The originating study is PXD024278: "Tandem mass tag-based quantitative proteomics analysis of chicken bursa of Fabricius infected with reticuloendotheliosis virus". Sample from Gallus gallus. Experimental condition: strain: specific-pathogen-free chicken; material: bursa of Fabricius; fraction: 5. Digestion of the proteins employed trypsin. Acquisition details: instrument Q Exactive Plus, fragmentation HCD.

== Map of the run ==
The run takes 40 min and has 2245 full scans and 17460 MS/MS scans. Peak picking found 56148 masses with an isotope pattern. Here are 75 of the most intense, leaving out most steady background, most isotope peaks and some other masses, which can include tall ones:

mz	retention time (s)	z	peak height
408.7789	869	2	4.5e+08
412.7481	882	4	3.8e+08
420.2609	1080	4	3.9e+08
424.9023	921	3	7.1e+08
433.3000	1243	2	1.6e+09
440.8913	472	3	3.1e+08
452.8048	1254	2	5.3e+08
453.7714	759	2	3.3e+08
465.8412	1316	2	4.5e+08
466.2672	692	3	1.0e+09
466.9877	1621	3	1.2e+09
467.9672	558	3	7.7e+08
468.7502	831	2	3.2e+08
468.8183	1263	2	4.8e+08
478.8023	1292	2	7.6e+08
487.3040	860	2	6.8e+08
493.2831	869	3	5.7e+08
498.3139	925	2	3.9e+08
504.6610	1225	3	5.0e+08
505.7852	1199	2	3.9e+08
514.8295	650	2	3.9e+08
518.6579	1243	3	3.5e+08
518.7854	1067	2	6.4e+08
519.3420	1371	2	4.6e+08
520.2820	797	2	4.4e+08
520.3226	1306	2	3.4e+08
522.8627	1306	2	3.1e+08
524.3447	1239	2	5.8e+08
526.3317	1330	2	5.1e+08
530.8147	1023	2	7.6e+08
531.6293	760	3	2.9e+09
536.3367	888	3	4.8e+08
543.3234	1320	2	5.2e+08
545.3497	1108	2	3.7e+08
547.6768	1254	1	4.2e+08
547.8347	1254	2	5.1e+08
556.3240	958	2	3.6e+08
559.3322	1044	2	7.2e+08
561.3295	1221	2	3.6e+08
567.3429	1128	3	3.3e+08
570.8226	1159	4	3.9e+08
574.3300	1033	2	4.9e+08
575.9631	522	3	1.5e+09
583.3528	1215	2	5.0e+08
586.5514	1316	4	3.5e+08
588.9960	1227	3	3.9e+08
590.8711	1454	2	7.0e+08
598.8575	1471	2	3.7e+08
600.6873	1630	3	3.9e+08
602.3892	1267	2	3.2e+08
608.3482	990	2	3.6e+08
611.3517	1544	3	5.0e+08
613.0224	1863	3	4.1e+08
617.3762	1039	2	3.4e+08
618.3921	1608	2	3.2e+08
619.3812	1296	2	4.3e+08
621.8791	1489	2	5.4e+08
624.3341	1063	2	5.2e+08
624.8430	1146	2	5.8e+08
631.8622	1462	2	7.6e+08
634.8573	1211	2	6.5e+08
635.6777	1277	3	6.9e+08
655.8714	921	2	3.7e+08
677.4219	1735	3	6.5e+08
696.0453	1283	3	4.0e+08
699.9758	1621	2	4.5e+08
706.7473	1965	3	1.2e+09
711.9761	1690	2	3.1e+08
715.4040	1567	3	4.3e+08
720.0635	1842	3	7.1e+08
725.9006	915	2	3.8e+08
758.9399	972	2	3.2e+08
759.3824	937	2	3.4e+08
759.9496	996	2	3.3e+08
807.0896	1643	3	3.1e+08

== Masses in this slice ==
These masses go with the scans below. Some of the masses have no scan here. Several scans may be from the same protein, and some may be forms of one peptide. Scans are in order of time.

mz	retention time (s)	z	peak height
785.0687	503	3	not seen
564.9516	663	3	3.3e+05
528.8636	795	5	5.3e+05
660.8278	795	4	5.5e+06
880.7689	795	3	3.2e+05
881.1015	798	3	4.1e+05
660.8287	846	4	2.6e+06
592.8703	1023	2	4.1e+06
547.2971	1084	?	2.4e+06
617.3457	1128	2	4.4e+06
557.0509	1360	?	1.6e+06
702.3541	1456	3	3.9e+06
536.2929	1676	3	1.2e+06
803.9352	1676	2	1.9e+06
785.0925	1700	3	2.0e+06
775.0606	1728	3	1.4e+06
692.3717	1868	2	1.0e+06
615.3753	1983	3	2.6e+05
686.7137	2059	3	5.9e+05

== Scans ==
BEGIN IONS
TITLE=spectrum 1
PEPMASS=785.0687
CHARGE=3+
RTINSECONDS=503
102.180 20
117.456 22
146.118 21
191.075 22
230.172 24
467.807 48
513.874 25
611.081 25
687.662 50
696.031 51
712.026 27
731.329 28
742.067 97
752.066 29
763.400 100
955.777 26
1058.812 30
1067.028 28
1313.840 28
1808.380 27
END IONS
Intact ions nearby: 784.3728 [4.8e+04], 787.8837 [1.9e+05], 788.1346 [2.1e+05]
Best hit: no reliable match

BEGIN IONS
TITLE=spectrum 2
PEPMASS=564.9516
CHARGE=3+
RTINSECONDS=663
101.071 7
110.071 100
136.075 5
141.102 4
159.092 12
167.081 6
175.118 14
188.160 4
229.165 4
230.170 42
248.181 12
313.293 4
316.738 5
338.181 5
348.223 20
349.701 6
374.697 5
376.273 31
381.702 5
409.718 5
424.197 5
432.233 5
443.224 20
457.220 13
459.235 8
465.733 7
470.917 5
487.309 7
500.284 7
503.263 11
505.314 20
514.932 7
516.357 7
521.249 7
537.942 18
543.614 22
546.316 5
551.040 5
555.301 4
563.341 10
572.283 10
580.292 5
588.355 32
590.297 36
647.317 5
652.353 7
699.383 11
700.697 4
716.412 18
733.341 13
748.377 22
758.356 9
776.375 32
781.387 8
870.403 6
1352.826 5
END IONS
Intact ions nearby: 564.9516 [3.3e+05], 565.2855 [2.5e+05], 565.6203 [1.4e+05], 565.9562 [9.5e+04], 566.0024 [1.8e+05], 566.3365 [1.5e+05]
Best hit: (tmt)-DSASWHQM(ox)EK(tmt)
P(correct): 99%
Fragment assignments:
ion	m/z
y1	376.273
y2	505.314
y3	652.353
y5++	459.235
b2	432.233
b3	503.263
b4	590.297
b5	776.375
b6++	457.220
b7++	521.249
y2-H2O	487.309
y3-CH4SO	588.355
y4-CH4SO	716.412
y4-H2O++	381.702
b4-H2O	572.283
b5-H2O	758.356
a5	748.377
parent-CH4SO+++	543.614
imm(Q)	101.071
imm(H)	110.071
imm(W)	159.092
intact tag	230.170

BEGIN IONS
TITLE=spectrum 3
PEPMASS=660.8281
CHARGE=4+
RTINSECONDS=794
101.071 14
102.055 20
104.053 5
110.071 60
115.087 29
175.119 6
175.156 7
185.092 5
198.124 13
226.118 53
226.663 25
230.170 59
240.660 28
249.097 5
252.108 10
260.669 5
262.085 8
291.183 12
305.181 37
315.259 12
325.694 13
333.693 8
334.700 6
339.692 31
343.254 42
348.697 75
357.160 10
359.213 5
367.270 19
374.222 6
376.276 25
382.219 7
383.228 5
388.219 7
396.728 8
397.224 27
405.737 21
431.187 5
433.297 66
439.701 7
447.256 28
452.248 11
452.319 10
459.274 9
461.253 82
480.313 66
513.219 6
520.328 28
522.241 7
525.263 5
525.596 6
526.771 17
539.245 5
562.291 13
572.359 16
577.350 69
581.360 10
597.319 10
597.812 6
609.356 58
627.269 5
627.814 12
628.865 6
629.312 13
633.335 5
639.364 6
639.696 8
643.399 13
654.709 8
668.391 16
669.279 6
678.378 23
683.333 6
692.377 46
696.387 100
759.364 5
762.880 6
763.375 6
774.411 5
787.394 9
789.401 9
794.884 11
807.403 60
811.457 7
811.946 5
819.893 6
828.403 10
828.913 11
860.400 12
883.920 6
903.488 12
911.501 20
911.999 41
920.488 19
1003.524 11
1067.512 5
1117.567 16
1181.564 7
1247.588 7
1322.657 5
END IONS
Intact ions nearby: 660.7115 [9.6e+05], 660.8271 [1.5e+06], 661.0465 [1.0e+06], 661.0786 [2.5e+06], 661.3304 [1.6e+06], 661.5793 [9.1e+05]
Best hit: (tmt)-LHESPQMAAQHNM(ox)IDDGSGK(tmt)
P(correct): 99%
Fragment assignments:
ion	m/z
y1	376.276
y2	433.297
y3	520.328
y3++	260.669
y4	577.350
y5	692.377
y6	807.403
y7	920.488
y9	1181.564
y12++	759.364
y13++	794.884
y14++	860.400
b1	343.254
b2	480.313
b2++	240.660
b3	609.356
b3++	305.181
b4	696.387
b4++	348.697
b5++	397.224
b6++	461.253
b7++	526.771
b8++	562.291
b9++	597.812
b12++	787.394
b12+++	525.263
y6-H2O	789.401
y8-CH4SO	1003.524
y9-CH4SO	1117.567
y13-CH4SO++	762.880
y14-CH4SO++	828.403
b4-H2O	678.378
b4-H2O++	339.692
b5-H2O++	388.219
b6-H2O	903.488
b6-H2O++	452.248
a1	315.259
a2	452.319
a3	581.360
a4	668.391
int SP	185.092
int PQ-CO	198.124
int PQ	226.118
int HN	252.108
int NM(ox)	262.085
int PQM	357.160
imm(Q)	101.071
imm(E)	102.055
imm(M)	104.053
imm(H)	110.071
intact tag	230.170
b12+++ iso1	525.596
y13-CH4SO++ iso1	763.375

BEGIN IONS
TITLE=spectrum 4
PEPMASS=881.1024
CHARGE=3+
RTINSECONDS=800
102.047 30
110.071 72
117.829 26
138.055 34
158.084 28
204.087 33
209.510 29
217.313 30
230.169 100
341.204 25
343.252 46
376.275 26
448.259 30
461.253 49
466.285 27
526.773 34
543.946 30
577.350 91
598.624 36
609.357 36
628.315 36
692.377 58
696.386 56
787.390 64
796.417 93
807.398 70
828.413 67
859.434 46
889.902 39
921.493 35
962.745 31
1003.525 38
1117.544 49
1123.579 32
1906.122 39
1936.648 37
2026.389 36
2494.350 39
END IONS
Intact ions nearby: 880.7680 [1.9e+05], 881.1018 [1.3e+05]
Best hit: (tmt)-LHESPQMAAQHNM(ox)IDDGSGK(tmt) via the M+1 peak
P(correct): 99%
Fragment assignments:
ion	m/z
y1	376.275
y4	577.350
y5	692.377
y6	807.398
b1	343.252
b3	609.357
b4	696.386
b6	921.493
b6++	461.253
b7++	526.773
b8	1123.579
b12++	787.390
y8-CH4SO	1003.525
parent-CH4SO+++	859.434
imm(H)	110.071
intact tag	230.169

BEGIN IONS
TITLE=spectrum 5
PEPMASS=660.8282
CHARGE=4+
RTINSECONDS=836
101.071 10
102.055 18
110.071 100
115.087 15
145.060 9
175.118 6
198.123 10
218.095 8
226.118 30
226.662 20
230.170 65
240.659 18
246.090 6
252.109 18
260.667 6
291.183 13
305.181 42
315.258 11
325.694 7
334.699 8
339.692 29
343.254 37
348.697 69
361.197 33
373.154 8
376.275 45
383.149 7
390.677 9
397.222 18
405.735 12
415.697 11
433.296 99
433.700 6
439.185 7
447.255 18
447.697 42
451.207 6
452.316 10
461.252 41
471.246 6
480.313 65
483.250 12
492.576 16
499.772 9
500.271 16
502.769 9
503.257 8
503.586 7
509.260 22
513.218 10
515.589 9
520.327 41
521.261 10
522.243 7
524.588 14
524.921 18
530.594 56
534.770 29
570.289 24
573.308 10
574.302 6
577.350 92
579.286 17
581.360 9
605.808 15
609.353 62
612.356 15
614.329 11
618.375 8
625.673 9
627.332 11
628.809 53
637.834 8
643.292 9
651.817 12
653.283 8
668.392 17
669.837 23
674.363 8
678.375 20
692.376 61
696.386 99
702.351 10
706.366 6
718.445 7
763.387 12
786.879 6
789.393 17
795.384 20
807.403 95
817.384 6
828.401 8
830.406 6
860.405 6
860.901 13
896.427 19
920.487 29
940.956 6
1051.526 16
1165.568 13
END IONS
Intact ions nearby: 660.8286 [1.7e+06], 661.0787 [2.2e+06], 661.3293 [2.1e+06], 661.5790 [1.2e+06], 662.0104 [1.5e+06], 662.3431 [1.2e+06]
Same precursor as scan 3. A modification may sit on another residue here, which would move the fragments between the two sites. The peaks in common include that scan's y2, y3, y3++, y4, y5, y6, y7 and y14++.
Best hit: (tmt)-LHESPQM(ox)AAQHNMIDDGSGK(tmt)
P(correct): 99%
Fragment assignments:
ion	m/z
y1	376.275
y2	433.296
y3	520.327
y3++	260.667
y4	577.350
y5	692.376
y6	807.403
y7	920.487
y8	1051.526
y9	1165.568
y10++	651.817
y13++	786.879
y13+++	524.921
y14++	860.405
b1	343.254
b2	480.313
b2++	240.659
b3	609.353
b3++	305.181
b4	696.386
b4++	348.697
b5++	397.222
b6++	461.252
b7++	534.770
b8++	570.289
b9++	605.808
b10++	669.837
b11+++	492.576
b12++	795.384
b12+++	530.594
b13++	860.901
y5-H2O	674.363
y6-H2O	789.393
y14-CH4SO++	828.401
b4-H2O	678.375
b4-H2O++	339.692
a1	315.258
a2	452.316
a3	581.360
a4	668.392
int GS	145.060
int PQ-CO	198.123
int NM-CO	218.095
int PQ	226.118
int NM	246.090
int HN	252.109
int PQM(ox)	373.154
int HNM	383.149
int AQHN	451.207
imm(Q)	101.071
imm(E)	102.055
imm(H)	110.071
intact tag	230.170

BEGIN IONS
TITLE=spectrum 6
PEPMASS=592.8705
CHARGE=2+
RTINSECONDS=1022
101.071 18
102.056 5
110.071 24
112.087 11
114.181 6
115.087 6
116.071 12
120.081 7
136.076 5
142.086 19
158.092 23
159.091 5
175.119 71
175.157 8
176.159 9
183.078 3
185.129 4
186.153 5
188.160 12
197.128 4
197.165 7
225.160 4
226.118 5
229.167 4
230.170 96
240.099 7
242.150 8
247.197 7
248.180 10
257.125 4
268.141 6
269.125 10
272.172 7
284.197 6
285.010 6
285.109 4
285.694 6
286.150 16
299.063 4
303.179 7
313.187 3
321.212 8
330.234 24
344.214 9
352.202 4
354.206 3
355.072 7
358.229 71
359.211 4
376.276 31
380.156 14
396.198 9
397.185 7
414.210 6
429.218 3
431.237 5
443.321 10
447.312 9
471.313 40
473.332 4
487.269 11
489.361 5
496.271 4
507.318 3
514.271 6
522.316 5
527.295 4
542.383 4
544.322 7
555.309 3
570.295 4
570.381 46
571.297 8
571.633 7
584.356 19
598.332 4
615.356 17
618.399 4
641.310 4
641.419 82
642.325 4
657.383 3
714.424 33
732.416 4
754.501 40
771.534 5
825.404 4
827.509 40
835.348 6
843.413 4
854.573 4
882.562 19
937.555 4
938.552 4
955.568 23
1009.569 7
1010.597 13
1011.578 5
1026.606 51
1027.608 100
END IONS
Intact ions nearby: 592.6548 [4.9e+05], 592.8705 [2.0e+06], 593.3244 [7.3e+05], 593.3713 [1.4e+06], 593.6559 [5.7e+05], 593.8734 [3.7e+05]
Best hit: (tmt)-QIVALQQR
P(correct): 99%
Fragment assignments:
ion	m/z
y1	175.119
y2	303.179
y3	431.237
y4	544.322
y5	615.356
y6	714.424
y7	827.509
b1	358.229
b2	471.313
b3	570.381
b4	641.419
b5	754.501
b6	882.562
y1-NH3	158.092
y2-NH3	286.150
y3-NH3	414.210
y4-NH3	527.295
y5-NH3	598.332
a1	330.234
a2	443.321
a3	542.383
parent-NH3++	584.356
int AL	185.129
int LQ	242.150
int QQ	257.125
int IVA	284.197
int ALQ	313.187
imm(Q)	101.071
imm(R-NH3)	112.087
intact tag	230.170

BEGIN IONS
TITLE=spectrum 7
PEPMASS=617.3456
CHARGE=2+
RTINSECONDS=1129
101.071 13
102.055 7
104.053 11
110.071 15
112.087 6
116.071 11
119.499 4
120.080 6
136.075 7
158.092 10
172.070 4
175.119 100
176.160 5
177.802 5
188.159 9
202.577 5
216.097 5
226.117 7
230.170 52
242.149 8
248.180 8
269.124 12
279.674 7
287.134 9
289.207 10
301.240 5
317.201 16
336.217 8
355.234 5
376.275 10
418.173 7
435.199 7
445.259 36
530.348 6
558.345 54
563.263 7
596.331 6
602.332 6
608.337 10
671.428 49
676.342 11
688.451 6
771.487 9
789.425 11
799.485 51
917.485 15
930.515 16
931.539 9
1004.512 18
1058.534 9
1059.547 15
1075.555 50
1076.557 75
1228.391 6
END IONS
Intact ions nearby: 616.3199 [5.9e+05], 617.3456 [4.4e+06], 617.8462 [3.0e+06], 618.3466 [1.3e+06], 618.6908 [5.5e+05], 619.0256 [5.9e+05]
Best hit: (tmt)-SQLLQMER
P(correct): 99%
Fragment assignments:
ion	m/z
y1	175.119
y3	435.199
y4	563.263
y5	676.342
y6	789.425
y7	917.485
b1	317.201
b2	445.259
b3	558.345
b4	671.428
b5	799.485
y1-NH3	158.092
y2-NH3	287.134
y3-NH3	418.173
a1	289.207
a3	530.348
a5	771.487
parent-H2O++	608.337
int QL	242.149
int QLL	355.234
imm(Q)	101.071
imm(E)	102.055
imm(M)	104.053
imm(R-NH3)	112.087
intact tag	230.170

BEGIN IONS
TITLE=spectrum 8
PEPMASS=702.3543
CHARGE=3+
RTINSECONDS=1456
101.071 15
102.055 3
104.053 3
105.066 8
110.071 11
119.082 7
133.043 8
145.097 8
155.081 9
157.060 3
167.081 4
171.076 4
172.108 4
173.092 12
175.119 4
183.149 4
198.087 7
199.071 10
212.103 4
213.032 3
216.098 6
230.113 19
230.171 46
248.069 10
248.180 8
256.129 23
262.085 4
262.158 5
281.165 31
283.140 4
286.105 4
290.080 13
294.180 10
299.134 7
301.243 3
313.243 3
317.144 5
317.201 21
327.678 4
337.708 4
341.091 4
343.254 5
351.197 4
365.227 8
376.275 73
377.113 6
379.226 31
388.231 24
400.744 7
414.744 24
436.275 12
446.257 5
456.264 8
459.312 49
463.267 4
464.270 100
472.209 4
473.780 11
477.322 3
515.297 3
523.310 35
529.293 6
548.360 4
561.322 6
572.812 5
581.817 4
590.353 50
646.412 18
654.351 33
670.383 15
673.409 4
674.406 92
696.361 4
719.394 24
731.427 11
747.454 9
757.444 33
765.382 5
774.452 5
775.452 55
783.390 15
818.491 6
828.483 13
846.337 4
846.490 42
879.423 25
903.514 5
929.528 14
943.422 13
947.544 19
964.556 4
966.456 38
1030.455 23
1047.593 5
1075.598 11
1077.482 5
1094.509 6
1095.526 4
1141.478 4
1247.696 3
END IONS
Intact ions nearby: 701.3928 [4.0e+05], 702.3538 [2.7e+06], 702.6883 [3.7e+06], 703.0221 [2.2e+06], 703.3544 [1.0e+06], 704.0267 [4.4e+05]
Best hit: (tmt)-SFPLTATQSC(cam)EMM(ox)K(tmt)
P(correct): 99%
Fragment assignments:
ion	m/z
y1	376.275
y2	523.310
y2++	262.158
y3	654.351
y3++	327.678
y4	783.390
y5	943.422
y6	1030.455
b1	317.201
b2	464.270
b3	561.322
b4	674.406
b5	775.452
b6	846.490
b7	947.544
b8	1075.598
y2-CH4SO	459.312
y3-CH4SO	590.353
y4-CH4SO	719.394
y4-H2O	765.382
y5-CH4SO	879.423
y6-CH4SO	966.456
y7-CH4SO	1094.509
y7-NH3	1141.478
b2-H2O	446.257
b5-H2O	757.444
b6-H2O	828.483
b7-H2O	929.528
a2	436.275
a4	646.412
a5	747.454
a6	818.491
int TA-CO	145.097
int TA-H2O	155.081
int TA	173.092
int QS-H2O	198.087
int TQ-H2O	212.103
int QS	216.098
int TQ	230.113
int SC(cam)	248.069
int C(cam)E-CO	262.085
int C(cam)E	290.080
int TQS-H2O	299.134
int TQS	317.144
int SC(cam)E	377.113
imm(Q)	101.071
imm(E)	102.055
imm(M)	104.053
imm(C(cam))	133.043
intact tag	230.171

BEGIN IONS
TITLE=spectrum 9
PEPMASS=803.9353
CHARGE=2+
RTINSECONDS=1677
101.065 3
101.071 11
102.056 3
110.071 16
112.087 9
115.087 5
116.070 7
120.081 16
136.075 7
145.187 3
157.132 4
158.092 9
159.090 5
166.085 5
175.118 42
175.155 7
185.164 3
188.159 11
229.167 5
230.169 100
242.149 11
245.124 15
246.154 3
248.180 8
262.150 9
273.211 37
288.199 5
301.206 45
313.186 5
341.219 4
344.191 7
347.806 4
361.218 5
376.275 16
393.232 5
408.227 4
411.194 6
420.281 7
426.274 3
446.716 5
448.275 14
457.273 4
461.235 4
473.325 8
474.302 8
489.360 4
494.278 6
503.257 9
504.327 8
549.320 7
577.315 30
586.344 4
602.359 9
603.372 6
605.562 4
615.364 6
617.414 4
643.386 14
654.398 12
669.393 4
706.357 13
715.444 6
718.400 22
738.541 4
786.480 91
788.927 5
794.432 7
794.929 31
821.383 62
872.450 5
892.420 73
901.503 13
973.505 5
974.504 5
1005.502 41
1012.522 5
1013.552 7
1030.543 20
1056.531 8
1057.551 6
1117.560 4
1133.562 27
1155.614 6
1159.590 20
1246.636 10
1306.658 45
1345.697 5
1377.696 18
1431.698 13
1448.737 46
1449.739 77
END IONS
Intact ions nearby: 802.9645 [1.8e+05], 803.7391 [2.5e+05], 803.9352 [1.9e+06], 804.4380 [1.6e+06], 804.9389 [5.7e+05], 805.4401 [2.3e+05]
Best hit: (tmt)-AFEEDAIQLVSR
P(correct): 99%
Fragment assignments:
ion	m/z
y1	175.118
y2	262.150
y3	361.218
y4	474.302
y5	602.359
y6	715.444
y7	786.480
y8	901.503
y9	1030.543
y10	1159.590
y11	1306.658
b1	301.206
b2	448.275
b3	577.315
b4	706.357
b5	821.383
b6	892.420
b7	1005.502
b8	1133.562
b9	1246.636
y1-NH3	158.092
y2-NH3	245.124
y3-NH3	344.191
y4-NH3	457.273
a1	273.211
a2	420.281
a3	549.320
parent-H2O++	794.929
int IQ	242.149
int AIQ	313.186
int QLV	341.219
imm(Q)	101.071
imm(E)	102.056
imm(R-NH3)	112.087
imm(F)	120.081
intact tag	230.169

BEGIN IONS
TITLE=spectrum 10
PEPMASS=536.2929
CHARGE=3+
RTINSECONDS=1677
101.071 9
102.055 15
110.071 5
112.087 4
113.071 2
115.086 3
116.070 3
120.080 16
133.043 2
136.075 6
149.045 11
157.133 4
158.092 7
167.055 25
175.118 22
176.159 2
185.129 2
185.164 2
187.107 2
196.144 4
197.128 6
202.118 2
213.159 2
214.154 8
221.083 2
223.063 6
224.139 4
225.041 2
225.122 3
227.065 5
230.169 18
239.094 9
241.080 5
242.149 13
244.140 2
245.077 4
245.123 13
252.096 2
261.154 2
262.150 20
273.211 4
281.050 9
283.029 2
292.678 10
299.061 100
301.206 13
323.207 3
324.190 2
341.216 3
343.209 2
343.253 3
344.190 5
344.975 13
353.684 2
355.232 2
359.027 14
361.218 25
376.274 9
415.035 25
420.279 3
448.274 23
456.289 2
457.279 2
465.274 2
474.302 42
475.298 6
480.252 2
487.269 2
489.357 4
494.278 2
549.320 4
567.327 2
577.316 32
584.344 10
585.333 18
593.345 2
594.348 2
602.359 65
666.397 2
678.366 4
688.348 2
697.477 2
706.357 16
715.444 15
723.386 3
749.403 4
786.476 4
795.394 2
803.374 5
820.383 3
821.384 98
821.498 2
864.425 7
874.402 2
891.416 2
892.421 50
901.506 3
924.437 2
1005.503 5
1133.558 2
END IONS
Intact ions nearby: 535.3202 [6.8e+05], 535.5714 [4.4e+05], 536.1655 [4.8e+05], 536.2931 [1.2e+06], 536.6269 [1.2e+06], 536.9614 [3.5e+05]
The same neutral mass as scan 9, in a different charge state and at about the same time. The peaks in common include scan 9's y1, y2, y3, y4, y5, y6, y7 and y8.
Best hit: (tmt)-AFEEDAIQLVSR
P(correct): 99%
Fragment assignments:
ion	m/z
y1	175.118
y2	262.150
y3	361.218
y4	474.302
y5	602.359
y6	715.444
y7	786.476
y8	901.506
b1	301.206
b2	448.274
b3	577.316
b4	706.357
b5	821.384
b6	892.421
b7	1005.503
b8	1133.558
y1-NH3	158.092
y2-H2O	244.140
y2-NH3	245.123
y3-H2O	343.209
y3-NH3	344.190
y4-H2O	456.289
y4-NH3	457.279
y5-H2O	584.344
y5-NH3	585.333
y5-H2O++	292.678
b4-H2O	688.348
b5-H2O	803.374
b6-H2O	874.402
a1	273.211
a2	420.279
a3	549.320
a4	678.366
a6	864.425
int AI-CO	157.133
int AI	185.129
int LV-CO	185.164
int VS	187.107
int LV	213.159
int IQ-CO	214.154
int ED-H2O	227.065
int IQ	242.149
int ED	245.077
int QLV	341.216
int IQL	355.232
imm(Q)	101.071
imm(E)	102.055
imm(R-NH3)	112.087
imm(F)	120.080
intact tag	230.169

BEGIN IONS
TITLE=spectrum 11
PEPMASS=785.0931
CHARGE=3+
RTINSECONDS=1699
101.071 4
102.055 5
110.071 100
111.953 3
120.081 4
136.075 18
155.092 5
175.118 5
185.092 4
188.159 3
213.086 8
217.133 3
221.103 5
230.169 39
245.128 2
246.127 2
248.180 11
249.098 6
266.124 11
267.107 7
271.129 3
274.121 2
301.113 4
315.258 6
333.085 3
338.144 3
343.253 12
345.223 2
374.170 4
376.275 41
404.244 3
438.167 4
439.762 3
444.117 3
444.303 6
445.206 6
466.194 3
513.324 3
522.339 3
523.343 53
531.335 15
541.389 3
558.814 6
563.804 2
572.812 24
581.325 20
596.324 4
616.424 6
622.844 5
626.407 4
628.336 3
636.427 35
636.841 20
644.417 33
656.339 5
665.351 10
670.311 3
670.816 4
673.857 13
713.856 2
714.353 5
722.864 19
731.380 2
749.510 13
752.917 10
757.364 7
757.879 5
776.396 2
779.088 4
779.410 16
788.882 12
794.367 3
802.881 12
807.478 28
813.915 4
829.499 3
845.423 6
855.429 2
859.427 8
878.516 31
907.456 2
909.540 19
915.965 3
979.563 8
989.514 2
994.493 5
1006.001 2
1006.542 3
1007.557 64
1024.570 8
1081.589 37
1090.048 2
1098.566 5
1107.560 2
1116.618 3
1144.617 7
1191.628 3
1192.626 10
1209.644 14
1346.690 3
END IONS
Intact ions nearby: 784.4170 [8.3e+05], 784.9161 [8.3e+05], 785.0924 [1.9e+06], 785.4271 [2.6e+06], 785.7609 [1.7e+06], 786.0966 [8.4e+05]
Best hit: (tmt)-LTSIYAEHQGDC(cam)LLFK(tmt)
P(correct): 99%
Fragment assignments:
ion	m/z
y1	376.275
y2	523.343
y3	636.427
y4	749.510
y5	909.540
y6	1024.570
y7	1081.589
y8	1209.644
y9++	673.857
y12++	855.429
y15++	1006.001
b1	343.253
b2	444.303
b3	531.335
b4	644.417
b5	807.478
b6	878.516
b7	1007.557
b8	1144.617
b8++	572.812
b9++	636.841
b10++	665.351
b11++	722.864
b12++	802.881
b13++	859.427
b14++	915.965
y8-H2O	1191.628
y8-NH3	1192.626
y8-H2O++	596.324
b3-H2O	513.324
b4-H2O	626.407
b8-H2O++	563.804
b11-H2O++	713.856
b11-NH3++	714.353
b12-NH3++	794.367
b14-NH3++	907.456
a1	315.258
a4	616.424
a7	979.563
a8	1116.618
parent-H2O+++	779.088
parent-NH3+++	779.410
int C(cam)L-CO	246.127
int EH-H2O	249.098
int HQ	266.124
int EH	267.107
int C(cam)L	274.121
int QGD	301.113
int GDC(cam)	333.085
int AEH	338.144
imm(Q)	101.071
imm(E)	102.055
imm(H)	110.071
imm(F)	120.081
imm(Y)	136.075
intact tag	230.169

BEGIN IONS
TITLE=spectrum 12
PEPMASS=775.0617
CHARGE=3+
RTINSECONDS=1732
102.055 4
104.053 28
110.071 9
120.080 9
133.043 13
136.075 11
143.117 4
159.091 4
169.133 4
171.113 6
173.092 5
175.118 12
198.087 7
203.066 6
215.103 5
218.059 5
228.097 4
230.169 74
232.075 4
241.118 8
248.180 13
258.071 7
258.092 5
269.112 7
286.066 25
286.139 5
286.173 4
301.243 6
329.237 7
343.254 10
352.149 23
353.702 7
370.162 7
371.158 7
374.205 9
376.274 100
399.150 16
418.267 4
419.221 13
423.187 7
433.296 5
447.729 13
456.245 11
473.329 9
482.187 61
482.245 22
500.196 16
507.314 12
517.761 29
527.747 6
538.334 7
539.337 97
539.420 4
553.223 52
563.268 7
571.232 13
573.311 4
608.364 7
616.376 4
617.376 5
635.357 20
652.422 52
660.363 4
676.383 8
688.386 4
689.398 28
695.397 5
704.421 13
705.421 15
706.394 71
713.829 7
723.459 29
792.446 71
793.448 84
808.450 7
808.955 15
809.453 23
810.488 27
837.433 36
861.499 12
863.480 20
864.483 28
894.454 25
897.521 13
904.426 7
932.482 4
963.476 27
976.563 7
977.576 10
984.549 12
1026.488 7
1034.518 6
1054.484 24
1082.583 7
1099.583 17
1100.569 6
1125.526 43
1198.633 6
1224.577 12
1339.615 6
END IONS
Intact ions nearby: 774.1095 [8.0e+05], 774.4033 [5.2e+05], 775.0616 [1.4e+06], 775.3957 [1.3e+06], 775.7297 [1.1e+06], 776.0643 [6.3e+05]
Best hit: (tmt)-LYEAMGC(cam)AVDSSSALYK(tmt)
P(correct): 99%
Fragment assignments:
ion	m/z
y1	376.274
y2	539.337
y3	652.422
y4	723.459
y5	810.488
y6	897.521
y7	984.549
y8	1099.583
b1	343.254
b3	635.357
b4	706.394
b5	837.433
b6	894.454
b7	1054.484
b8	1125.526
b9	1224.577
b10	1339.615
b4-H2O	688.386
a7	1026.488
int AVD	286.139
imm(E)	102.055
imm(M)	104.053
imm(C(cam))	133.043
imm(Y)	136.075
intact tag	230.169

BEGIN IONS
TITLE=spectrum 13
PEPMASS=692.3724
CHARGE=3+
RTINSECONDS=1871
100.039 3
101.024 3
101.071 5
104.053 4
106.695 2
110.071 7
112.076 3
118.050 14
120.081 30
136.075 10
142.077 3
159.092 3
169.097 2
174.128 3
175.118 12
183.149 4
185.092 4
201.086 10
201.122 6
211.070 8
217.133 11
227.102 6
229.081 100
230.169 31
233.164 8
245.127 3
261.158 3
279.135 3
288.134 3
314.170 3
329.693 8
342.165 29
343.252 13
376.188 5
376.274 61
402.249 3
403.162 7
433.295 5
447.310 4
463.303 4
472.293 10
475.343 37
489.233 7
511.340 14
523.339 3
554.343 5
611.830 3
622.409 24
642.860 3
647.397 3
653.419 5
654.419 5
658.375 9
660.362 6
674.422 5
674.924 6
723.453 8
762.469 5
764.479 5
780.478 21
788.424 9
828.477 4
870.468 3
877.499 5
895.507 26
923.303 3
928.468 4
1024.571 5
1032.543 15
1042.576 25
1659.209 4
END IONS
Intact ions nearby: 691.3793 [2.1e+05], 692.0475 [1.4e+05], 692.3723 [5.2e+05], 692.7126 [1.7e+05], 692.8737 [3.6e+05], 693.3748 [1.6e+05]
Best hit: (tmt)-IPAM(ox)LGVDPFQSTPSLR via the M+1 peak
P(correct): 85%
Fragment assignments:
ion	m/z
y1	175.118
y6	660.362
y7	788.424
y9	1032.543
b1	343.252
b3	511.340
b4	658.375
b6	828.477
b8	1042.576
b6-CH4SO	764.479
b8-H2O	1024.571
imm(Q)	101.071
imm(M)	104.053
imm(F)	120.081
intact tag	230.169

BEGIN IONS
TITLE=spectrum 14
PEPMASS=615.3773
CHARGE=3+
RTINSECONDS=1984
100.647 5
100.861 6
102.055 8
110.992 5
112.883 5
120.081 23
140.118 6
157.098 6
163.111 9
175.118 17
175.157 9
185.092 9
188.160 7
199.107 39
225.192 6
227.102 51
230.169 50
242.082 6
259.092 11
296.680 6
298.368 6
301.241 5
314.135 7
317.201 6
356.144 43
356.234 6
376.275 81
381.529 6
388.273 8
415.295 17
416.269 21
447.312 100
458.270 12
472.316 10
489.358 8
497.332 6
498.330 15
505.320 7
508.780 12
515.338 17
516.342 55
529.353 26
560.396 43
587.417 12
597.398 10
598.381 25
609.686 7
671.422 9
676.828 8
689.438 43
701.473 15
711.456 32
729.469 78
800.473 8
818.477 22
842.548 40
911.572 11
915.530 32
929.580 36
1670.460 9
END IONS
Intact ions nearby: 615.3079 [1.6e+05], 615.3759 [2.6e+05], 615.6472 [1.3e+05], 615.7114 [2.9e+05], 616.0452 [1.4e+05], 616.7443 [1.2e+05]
Best hit: (tmt)-SVISLLSPEELAK(tmt)
P(correct): 99%
Fragment assignments:
ion	m/z
y1	376.275
y2	447.312
y3	560.396
y4	689.438
y5	818.477
y6	915.530
y6++	458.270
b1	317.201
b2	416.269
b3	529.353
b5	729.469
b6	842.548
b7	929.580
y4-H2O	671.422
y5-H2O	800.473
b4-H2O	598.381
b5-H2O	711.456
b7-H2O	911.572
a2	388.273
a5	701.473
int SP-CO	157.098
int SP	185.092
int PE-CO	199.107
int PE	227.102
int EE	259.092
int SPE	314.135
int PEE	356.144
imm(E)	102.055
intact tag	230.169

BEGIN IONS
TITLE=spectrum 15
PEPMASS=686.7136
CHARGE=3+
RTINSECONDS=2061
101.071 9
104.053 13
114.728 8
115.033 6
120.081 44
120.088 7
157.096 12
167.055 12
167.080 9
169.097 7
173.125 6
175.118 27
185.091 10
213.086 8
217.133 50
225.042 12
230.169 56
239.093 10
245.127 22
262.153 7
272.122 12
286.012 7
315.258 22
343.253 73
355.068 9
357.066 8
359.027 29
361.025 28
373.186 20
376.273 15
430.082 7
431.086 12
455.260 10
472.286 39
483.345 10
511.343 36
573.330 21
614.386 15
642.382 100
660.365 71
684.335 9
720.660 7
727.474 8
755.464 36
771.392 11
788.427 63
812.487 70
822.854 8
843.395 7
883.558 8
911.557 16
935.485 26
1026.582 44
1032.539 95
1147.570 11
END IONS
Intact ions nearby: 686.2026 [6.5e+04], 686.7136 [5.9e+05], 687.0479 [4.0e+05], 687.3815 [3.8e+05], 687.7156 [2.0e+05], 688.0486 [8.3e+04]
Best hit: (tmt)-IPAMLGVDPFQSTPSLR
P(correct): 99%
Fragment assignments:
ion	m/z
y1	175.118
y4	472.286
y5	573.330
y6	660.365
y7	788.427
y8	935.485
y9	1032.539
y10	1147.570
b1	343.253
b3	511.343
b4	642.382
b5	755.464
b6	812.487
b7	911.557
b8	1026.582
y4-NH3	455.260
y7-NH3	771.392
a1	315.258
a3	483.345
a4	614.386
a5	727.474
a7	883.558
int GV	157.096
int PS-H2O	167.080
int PA	169.097
int PS	185.091
int DP	213.086
int PF-CO	217.133
int PF	245.127
int GVD	272.122
int PFQ	373.186
imm(Q)	101.071
imm(M)	104.053
imm(F)	120.081
intact tag	230.169

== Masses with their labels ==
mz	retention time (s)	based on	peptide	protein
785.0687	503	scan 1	unknown	-
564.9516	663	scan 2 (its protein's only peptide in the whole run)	(tmt)-DSASWHQM(ox)EK(tmt)	OCRL (rests on one peptide)
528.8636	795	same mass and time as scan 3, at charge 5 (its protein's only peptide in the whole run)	(tmt)-LHESPQMAAQHNM(ox)IDDGSGK(tmt)	SCIN (rests on one peptide)
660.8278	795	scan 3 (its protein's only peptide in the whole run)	(tmt)-LHESPQMAAQHNM(ox)IDDGSGK(tmt)	SCIN (rests on one peptide)
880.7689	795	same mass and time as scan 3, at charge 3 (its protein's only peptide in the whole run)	(tmt)-LHESPQMAAQHNM(ox)IDDGSGK(tmt)	SCIN (rests on one peptide)
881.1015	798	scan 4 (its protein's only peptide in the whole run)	(tmt)-LHESPQMAAQHNM(ox)IDDGSGK(tmt) via the M+1 peak	SCIN (rests on one peptide)
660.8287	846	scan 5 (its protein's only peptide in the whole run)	(tmt)-LHESPQM(ox)AAQHNMIDDGSGK(tmt)	SCIN (rests on one peptide)
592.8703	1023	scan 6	(tmt)-QIVALQQR	MAD1L1
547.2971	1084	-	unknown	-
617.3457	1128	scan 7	(tmt)-SQLLQMER	MAD1L1
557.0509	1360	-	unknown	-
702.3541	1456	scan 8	(tmt)-SFPLTATQSC(cam)EMM(ox)K(tmt)	IL-16
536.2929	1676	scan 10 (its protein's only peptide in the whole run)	(tmt)-AFEEDAIQLVSR	CC2D1B (rests on one peptide)
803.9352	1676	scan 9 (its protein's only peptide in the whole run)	(tmt)-AFEEDAIQLVSR	CC2D1B (rests on one peptide)
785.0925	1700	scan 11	(tmt)-LTSIYAEHQGDC(cam)LLFK(tmt)	MAD1L1
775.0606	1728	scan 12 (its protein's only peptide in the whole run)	(tmt)-LYEAMGC(cam)AVDSSSALYK(tmt)	DUSP12 (rests on one peptide)
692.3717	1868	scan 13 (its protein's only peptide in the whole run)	(tmt)-IPAM(ox)LGVDPFQSTPSLR via the M+1 peak	Rho GTPase activating protein N/AflII-2 (A1KXK7) (rests on one peptide)
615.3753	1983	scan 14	(tmt)-SVISLLSPEELAK(tmt)	IL-16
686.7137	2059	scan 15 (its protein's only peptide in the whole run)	(tmt)-IPAMLGVDPFQSTPSLR	Rho GTPase activating protein N/AflII-2 (A1KXK7) (rests on one peptide)

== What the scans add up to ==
- Scans 6, 7 and 11: 3 peptides of Mitotic spindle assembly checkpoint protein MAD1 (MAD1L1, A0A8V0ZC99). These scans cover residues 85-92, 360-367 and 673-688 of its 740 residues.
- Scans 8 and 14: 2 peptides of Pro-interleukin-16 (IL-16, Q70XC4). These scans cover residues 236-249 and 357-369 of its 607 residues.